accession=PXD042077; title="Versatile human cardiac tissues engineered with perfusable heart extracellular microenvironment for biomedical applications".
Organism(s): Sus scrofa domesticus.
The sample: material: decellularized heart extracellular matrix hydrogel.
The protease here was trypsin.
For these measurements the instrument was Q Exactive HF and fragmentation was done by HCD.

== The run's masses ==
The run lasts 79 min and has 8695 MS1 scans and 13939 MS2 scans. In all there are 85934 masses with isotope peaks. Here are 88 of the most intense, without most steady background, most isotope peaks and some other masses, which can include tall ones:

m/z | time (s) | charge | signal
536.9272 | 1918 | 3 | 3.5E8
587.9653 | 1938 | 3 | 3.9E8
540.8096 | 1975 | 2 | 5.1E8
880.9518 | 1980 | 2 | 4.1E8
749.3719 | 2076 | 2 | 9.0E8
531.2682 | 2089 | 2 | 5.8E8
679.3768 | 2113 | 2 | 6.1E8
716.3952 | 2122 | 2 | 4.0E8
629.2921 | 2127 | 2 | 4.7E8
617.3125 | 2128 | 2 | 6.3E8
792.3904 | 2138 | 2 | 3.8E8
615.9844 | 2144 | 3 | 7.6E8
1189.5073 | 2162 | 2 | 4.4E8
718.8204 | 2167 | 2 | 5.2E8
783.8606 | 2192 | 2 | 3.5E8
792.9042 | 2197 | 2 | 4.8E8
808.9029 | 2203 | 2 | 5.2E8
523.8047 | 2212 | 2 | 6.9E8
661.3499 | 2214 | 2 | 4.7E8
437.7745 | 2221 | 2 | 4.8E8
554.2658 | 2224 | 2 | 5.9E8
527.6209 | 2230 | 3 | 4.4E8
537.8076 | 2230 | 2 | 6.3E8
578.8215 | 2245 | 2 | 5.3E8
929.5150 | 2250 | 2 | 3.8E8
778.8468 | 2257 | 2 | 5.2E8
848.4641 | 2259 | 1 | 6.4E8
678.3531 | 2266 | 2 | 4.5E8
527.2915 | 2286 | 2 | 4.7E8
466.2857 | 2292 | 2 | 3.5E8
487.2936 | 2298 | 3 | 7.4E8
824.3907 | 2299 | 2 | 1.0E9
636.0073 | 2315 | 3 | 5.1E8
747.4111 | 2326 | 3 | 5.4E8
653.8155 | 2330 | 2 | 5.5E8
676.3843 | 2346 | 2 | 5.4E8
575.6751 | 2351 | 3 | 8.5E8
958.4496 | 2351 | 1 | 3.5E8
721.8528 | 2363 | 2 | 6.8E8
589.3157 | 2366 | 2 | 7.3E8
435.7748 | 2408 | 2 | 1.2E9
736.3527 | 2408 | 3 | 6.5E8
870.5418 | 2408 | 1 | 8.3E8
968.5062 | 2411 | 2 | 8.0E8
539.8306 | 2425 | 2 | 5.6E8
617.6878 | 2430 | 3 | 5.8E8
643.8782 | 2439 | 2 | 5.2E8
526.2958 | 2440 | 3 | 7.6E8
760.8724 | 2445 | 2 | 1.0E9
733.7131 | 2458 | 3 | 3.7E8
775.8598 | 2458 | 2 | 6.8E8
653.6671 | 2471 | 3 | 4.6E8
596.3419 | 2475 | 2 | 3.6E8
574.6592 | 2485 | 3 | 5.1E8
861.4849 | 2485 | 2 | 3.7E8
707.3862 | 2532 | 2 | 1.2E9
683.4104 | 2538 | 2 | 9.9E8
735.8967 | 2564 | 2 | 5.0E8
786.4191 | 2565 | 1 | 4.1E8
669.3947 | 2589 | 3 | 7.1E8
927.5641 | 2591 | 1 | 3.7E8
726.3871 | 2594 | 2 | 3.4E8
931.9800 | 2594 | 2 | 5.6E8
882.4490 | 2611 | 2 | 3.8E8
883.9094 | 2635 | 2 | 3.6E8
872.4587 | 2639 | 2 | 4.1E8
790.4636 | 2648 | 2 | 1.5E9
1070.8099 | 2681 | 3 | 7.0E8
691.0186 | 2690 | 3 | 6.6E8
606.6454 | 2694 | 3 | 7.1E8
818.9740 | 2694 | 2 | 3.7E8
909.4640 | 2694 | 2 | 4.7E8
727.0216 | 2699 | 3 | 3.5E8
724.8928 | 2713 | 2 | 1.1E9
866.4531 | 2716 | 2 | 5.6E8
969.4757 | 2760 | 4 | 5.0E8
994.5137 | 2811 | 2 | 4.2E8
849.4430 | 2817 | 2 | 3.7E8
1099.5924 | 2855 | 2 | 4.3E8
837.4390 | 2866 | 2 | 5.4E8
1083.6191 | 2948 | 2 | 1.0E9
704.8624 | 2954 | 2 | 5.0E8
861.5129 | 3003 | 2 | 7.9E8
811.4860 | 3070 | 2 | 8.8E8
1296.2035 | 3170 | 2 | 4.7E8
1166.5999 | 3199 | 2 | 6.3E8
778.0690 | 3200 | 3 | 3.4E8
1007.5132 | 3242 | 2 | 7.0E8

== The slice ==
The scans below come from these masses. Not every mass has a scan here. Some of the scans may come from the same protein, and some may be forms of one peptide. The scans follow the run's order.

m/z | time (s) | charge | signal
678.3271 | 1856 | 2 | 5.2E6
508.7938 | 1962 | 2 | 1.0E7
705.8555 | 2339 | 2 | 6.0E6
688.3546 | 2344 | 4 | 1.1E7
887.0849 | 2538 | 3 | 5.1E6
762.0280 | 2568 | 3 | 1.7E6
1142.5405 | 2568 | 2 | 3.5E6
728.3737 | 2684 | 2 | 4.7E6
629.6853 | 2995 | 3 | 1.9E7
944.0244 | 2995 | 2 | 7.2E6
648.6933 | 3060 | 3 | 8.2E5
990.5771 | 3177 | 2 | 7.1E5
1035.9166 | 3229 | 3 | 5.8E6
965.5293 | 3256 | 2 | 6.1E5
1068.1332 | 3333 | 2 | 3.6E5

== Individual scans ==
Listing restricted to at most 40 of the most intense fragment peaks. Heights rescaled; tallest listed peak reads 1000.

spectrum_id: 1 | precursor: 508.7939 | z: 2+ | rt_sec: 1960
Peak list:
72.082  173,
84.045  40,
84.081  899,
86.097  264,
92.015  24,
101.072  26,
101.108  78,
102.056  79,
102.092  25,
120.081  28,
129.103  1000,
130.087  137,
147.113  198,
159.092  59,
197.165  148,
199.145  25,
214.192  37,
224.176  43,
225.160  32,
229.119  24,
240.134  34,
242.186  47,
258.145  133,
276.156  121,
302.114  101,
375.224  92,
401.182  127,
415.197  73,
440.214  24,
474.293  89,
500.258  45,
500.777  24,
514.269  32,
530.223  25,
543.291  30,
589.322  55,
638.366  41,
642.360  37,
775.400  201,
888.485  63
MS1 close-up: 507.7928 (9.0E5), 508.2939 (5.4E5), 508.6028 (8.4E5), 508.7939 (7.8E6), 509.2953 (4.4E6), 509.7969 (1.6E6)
Potential peptides:
* KIWDVVEK: 0.99
Assignments: y1-H2O 129.10 | immonium K-NH3 84.08 | immonium L/I 86.10 | y6 775.40 | y1 147.11 | immonium V 72.08 | y1-NH3 130.09 | y2-H2O 258.15 | int. WDV 401.18 | y2 276.16 | y3 375.22 | y4 474.29 | immonium E 102.06 | a1 101.11 | int. IWD 415.20 | y7 888.49 | immonium W 159.09 | y5 589.32 | b2 242.19 | b2-H2O 224.18 | immonium E-H2O 84.05 | b5 642.36 | a2 214.19 | int. IWDV 514.27 | b2-NH3 225.16 | b4 543.29

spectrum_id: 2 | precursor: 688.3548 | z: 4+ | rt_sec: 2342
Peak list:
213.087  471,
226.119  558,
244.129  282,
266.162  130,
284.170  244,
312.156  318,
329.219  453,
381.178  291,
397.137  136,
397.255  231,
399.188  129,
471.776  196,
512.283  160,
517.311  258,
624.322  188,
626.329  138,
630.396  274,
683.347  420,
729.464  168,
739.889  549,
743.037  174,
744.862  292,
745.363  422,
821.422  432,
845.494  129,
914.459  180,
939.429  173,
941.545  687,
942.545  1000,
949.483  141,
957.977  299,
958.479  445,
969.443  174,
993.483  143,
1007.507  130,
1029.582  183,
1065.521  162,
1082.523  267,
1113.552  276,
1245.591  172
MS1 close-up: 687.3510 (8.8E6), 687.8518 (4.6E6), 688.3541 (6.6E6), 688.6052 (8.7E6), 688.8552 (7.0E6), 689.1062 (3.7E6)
Potential peptides:
* VSGLPAPDVSWYLNGRPVQSDDLHK: 0.99
Assignments: b3-H2O 226.12 | y13²⁺ 739.89 | y16²⁺ 13C 958.48 | y14²⁺ 821.42 | y12²⁺ 683.35 | int. PDV 312.16 | y16²⁺ 957.98 | int. PAPD 381.18 | b3 244.13 | y19²⁺ 1113.55 | y2 284.17 | y3 397.26 | y15²⁺ 914.46 | y4 512.28 | y11²⁺ 626.33 | y2-H2O 266.16 | y17²⁺ 1007.51 | int. PDVS 399.19

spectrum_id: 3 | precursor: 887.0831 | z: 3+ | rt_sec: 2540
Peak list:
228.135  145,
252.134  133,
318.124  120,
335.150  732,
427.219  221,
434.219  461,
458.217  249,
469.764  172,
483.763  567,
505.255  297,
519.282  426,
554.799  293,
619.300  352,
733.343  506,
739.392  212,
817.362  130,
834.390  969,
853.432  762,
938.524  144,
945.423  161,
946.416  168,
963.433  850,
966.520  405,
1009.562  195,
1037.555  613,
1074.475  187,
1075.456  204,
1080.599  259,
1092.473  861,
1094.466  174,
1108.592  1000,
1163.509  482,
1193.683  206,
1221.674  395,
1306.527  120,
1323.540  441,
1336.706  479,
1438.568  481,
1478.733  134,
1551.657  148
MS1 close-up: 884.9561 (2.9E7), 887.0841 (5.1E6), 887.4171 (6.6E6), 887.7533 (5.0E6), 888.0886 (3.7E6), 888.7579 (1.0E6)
Potential peptides:
* DWRPALNLAALDC[+57.0215]AEETNNAVC[+57.0215]R: 0.99
Assignments: b10 1108.59 | y7 834.39 | y9 1092.47 | y8 963.43 | b7 853.43 | y2 335.15 | b9 1037.56 | b8²⁺ 483.76 | y6 733.34 | y10 1163.51 | y12 1438.57 | b12 1336.71 | y3 434.22 | y11 1323.54 | b9²⁺ 519.28 | b8 966.52 | b11 1221.67 | y5 619.30 | y4 505.26 | b10²⁺ 554.80 | a10 1080.60 | b3 458.22 | b7²⁺ 427.22 | b6 739.39 | a11 1193.68 | y9-NH3 1075.46 | a9 1009.56 | y9-H2O 1074.48 | y8-NH3 946.42 | y8-H2O 945.42 | y13 1551.66 | int. LN 228.14 | a8 938.52 | b13-H2O 1478.73 | y7-NH3 817.36 | y2-NH3 318.12 | y11-NH3 1306.53

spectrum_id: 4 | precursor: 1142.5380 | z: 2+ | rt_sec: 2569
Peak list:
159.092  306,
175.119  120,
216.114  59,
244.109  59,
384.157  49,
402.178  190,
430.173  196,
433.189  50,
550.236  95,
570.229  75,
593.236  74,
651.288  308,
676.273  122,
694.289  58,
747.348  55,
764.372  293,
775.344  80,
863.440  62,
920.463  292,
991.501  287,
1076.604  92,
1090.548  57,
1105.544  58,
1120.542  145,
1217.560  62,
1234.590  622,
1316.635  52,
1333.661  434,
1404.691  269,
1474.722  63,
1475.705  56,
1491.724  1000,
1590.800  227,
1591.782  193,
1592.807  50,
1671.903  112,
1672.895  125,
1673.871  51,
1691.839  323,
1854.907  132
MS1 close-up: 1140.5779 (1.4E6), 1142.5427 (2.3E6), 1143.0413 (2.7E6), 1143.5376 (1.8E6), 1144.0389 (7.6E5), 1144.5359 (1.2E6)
Potential peptides:
* DAGWYTVSAVNEAGVITC[+57.0215]NTR: 0.99
Assignments: y14 1491.72 | y11 1234.59 | y12 1333.66 | y16 1691.84 | y5 651.29 | immonium W 159.09 | y6 764.37 | y8 920.46 | y9 991.50 | y13 1404.69 | y15 1590.80 | b4 430.17 | a4 402.18 | y10 1120.54 | y17 1854.91 | b6-H2O 676.27 | y1 175.12 | y4 550.24 | b7-H2O 775.34 | b5 593.24 | y11-NH3 1217.56 | y7 863.44 | int. GW-CO 216.11 | int. GW 244.11 | b6 694.29 | y6-NH3 747.35 | y12-NH3 1316.64

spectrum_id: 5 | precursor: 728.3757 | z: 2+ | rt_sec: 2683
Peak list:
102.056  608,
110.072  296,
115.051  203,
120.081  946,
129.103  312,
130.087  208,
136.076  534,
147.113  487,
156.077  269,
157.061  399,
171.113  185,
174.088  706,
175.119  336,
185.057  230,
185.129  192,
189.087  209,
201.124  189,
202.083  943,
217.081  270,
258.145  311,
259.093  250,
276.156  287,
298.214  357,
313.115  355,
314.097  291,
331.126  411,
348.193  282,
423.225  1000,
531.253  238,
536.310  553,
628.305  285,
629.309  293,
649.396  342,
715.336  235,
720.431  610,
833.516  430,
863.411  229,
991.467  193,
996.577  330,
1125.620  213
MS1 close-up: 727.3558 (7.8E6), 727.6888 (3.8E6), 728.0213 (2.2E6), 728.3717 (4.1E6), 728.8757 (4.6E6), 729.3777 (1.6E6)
Potential peptides:
* NSEEYLALIFEK: 0.99
Assignments: y3 423.23 | immonium F 120.08 | b2 202.08 | a2 174.09 | y6 720.43 | immonium E 102.06 | y4 536.31 | immonium Y 136.08 | y1 147.11 | y7 833.52 | b3 331.13 | int. LAL 298.21 | b3-H2O 313.12 | y5 649.40 | y8 996.58 | y1-H2O 129.10 | y2-H2O 258.15 | b3-NH3 314.10 | y2 276.16 | int. YLA 348.19 | int. SE 217.08 | int. EE 259.09 | b2-NH3 185.06 | y9 1125.62 | int. SE-CO 189.09 | y1-NH3 130.09 | int. LA 185.13

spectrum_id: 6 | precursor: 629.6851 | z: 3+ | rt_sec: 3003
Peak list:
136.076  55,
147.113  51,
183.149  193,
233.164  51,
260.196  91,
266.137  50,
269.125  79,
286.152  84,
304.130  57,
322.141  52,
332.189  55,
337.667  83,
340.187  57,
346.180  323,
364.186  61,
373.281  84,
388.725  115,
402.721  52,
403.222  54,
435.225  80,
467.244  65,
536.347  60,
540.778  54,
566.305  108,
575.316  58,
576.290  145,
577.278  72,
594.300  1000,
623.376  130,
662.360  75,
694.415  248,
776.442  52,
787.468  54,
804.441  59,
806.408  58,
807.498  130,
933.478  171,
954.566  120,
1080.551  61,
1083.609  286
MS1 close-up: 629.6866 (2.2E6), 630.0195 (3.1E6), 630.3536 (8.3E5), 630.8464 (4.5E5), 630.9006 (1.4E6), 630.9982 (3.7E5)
Potential peptides:
* ERPPNPIEFLASYLLK: 0.99
Assignments: b5 594.30 | b6²⁺ 346.18 | y9 1083.61 | y6 694.42 | b8 933.48 | b5-H2O 576.29 | y7 807.50 | y5 623.38 | y8 954.57 | a5 566.31 | y2 260.20 | y3 373.28 | b2 286.15 | b6-NH3²⁺ 337.67 | int. LASY 435.23 | b2-NH3 269.13 | b5-NH3 577.28 | b8²⁺ 467.24 | int. SYL 364.19 | b9 1080.55 | y4 536.35 | b7 804.44 | int. ASY-H2O 304.13 | int. PIE 340.19 | immonium Y 136.08 | b9²⁺ 540.78 | b7²⁺ 13C 403.22 | int. ASY 322.14 | a7 776.44 | b7²⁺ 402.72 | y1 147.11

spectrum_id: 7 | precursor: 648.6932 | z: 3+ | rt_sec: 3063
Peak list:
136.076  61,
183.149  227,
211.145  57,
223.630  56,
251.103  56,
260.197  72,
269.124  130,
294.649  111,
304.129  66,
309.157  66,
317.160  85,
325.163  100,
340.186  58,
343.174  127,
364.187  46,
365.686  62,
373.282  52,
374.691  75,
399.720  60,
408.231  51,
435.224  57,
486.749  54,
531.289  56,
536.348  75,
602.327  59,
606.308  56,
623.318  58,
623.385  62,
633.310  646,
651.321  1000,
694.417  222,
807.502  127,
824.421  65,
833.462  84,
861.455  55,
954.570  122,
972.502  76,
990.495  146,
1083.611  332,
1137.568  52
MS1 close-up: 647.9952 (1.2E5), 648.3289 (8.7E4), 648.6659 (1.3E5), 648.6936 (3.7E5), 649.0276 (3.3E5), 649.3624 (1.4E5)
Compared with scan 6, this peptide measures about 57.02 Da heavier. The peaks in common include scan 6's y2, y3, y4, y5, y6, y7, y8 and y9. Shifted by that mass, divided by the ion's charge: scan 6's b2 to 343.17, b5 to 651.32, b6²⁺ to 374.69, b7 to 861.46, b8 to 990.50.
Potential peptides:
* [+57.0215]-ERPPNPIEFLASYLLK: 0.75
Assignments: b5 651.32 | b5-H2O 633.31 | y9 1083.61 | int. PI-CO 183.15 | y6 694.42 | b8 990.50 | y7 807.50 | b2 343.17 | y8 954.57 | b2-H2O 325.16 | b5-H2O²⁺ 317.16 | a7 833.46 | b8-H2O 972.50 | b6²⁺ 374.69 | y4 536.35 | y2 260.20 | int. PPN 309.16 | y5 623.39 | b6-H2O²⁺ 365.69 | immonium Y 136.08 | int. PIE 340.19 | int. PI 211.15 | int. LASY 435.22 | int. SY 251.10 | b7 861.46 | b8-H2O²⁺ 486.75 | b9 1137.57 | y3 373.28 | int. SYL 364.19

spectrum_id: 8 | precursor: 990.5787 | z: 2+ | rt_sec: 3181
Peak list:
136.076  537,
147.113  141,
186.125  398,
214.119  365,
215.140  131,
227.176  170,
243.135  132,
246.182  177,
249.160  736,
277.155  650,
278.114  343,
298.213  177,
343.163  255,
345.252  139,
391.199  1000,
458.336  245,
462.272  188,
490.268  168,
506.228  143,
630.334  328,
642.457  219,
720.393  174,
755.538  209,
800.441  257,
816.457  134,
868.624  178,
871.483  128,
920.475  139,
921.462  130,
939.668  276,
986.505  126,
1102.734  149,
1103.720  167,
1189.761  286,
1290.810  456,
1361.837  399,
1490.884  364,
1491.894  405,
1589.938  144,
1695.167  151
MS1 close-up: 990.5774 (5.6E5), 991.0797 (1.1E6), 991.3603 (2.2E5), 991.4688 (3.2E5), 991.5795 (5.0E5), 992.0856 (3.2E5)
Potential peptides:
* LYNVEATSYALLALLVVK: 0.99
Assignments: b3 391.20 | a2 249.16 | b2 277.16 | immonium Y 136.08 | y12 1290.81 | y14 13C 1491.89 | y13 1361.84 | int. NV-CO 186.13 | int. NV 214.12 | y14 1490.88 | int. YN 278.11 | y11 1189.76 | y9 939.67 | int. NVE 343.16 | y4 458.34 | y6 642.46 | y7 755.54 | a4 462.27 | y8 868.62 | int. ALL 298.21 | y2 246.18 | int. LL 227.18 | b4 490.27 | y10 1102.73 | y15 1589.94 | int. YNVE 506.23 | y1 147.11 | y3 345.25

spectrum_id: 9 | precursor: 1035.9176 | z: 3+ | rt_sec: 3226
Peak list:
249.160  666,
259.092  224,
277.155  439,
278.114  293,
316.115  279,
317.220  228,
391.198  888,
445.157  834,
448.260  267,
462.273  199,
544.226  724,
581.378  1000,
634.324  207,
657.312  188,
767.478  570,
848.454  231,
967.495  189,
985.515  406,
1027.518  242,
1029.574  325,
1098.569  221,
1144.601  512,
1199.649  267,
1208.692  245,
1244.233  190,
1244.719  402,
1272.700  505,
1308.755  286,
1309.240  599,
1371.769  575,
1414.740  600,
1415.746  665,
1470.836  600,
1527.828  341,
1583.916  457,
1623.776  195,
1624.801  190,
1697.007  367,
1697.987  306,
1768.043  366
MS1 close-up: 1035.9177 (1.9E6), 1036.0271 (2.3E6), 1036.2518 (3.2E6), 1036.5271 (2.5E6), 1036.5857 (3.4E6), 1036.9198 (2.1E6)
Against scan 8, this peptide measures about 1125.59 Da heavier. Recurring here: scan 8's b2 and b3. Shifted by that mass: scan 8's y1 to 1272.70 (y11 here), y2 to 1371.77 (y12 here), y3 to 1470.84 (y13 here), y4 to 1583.92 (y14 here), y6 to 1768.04 (y16 here).
Potential peptides:
* LYNVEATSYALLALLVVKDFDSVPPIVR: 0.99
Assignments: y5 581.38 | b3 391.20 | a2 249.16 | y13 1470.84 | y12 1371.77 | y7 767.48 | y10 1144.60 | y11 1272.70 | y14 1583.92 | b2 277.16 | y15 1697.01 | y16 1768.04 | y9 1029.57 | int. YN 278.11 | y22²⁺ 1208.69

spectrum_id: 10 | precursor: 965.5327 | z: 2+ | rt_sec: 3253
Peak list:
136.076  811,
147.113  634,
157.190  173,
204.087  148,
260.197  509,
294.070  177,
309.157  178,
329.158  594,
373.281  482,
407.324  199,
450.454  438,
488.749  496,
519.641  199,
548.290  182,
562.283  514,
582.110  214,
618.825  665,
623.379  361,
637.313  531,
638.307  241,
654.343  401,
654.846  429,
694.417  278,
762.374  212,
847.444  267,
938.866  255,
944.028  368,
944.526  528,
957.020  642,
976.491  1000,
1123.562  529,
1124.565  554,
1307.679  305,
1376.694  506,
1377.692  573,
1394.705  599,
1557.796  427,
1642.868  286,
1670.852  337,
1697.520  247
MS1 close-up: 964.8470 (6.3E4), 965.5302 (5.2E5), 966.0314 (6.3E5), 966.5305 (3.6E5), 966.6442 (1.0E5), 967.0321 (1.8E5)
Potential peptides:
* [+43.0058]-ERPPNPIEFLASYLLK: 0.50
Assignments: b8 976.49 | immonium Y 136.08 | b10²⁺ 618.83 | parent-NH3²⁺ 957.02 | y1 147.11 | b12 1394.71 | b2 329.16 | b12-NH3 1377.69 | b9 13C 1124.57 | b5 637.31 | b9 1123.56 | b9²⁺ 562.28 | y2 260.20 | b12-H2O 1376.69 | b8²⁺ 488.75 | y3 373.28 | b11²⁺ 13C 654.85 | b11²⁺ 654.34 | y5 623.38 | b14 1670.85 | b11 1307.68 | a14 1642.87 | y6 694.42 | b7 847.44 | int. PPN 309.16

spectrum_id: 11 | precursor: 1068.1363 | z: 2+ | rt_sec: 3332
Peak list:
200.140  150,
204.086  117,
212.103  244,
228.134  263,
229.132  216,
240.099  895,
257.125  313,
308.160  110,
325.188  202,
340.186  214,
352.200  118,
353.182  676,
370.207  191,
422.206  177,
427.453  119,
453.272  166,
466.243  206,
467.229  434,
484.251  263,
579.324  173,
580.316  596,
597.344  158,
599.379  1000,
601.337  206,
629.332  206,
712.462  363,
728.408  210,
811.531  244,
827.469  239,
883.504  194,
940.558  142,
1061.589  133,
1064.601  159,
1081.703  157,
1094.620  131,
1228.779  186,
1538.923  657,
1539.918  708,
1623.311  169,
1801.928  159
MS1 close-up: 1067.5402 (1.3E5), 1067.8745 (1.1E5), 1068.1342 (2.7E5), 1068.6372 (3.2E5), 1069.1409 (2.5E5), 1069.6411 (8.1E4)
Potential peptides: not identified

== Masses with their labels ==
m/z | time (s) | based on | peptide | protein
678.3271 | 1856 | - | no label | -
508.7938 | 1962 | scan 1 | KIWDVVEK | a variant or close relative of C3
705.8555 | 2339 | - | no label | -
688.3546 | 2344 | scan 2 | VSGLPAPDVSWYLNGRPVQSDDLHK | MYOT
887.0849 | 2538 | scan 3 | DWRPALNLAALDC[+57.0215]AEETNNAVC[+57.0215]R | Sulfhydryl oxidase (A0A8D0YZU2)
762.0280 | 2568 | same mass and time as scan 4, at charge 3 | DAGWYTVSAVNEAGVITC[+57.0215]NTR | MYOT
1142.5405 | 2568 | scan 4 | DAGWYTVSAVNEAGVITC[+57.0215]NTR | MYOT
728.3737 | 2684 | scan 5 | NSEEYLALIFEK | Sulfhydryl oxidase (A0A8D0YZU2)
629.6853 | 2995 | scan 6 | ERPPNPIEFLASYLLK | DPY30
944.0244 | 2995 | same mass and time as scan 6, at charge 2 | ERPPNPIEFLASYLLK | DPY30
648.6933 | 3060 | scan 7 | [+57.0215]-ERPPNPIEFLASYLLK (uncertain) | DPY30, if the peptide is right
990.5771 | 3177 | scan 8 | LYNVEATSYALLALLVVK | a variant or close relative of C3
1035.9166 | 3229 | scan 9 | LYNVEATSYALLALLVVKDFDSVPPIVR | a variant or close relative of C3
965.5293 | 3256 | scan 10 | [+43.0058]-ERPPNPIEFLASYLLK (only a guess) | DPY30, if the peptide is right
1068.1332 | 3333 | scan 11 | no label | -

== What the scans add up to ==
- Scans 1, 8 and 9: 3 peptides of Complement C3 (C3, P01025) or of its close relatives.
- Scans 2 and 4: 2 peptides of Myotilin (MYOT, A0A8D1LJR6). These scans cover residues 411-435 and 555-575 of its 636 residues.
- Scans 3 and 5: 2 peptides of Sulfhydryl oxidase (A0A8D0YZU2). These scans cover residues 221-243 and 315-326 of its 874 residues.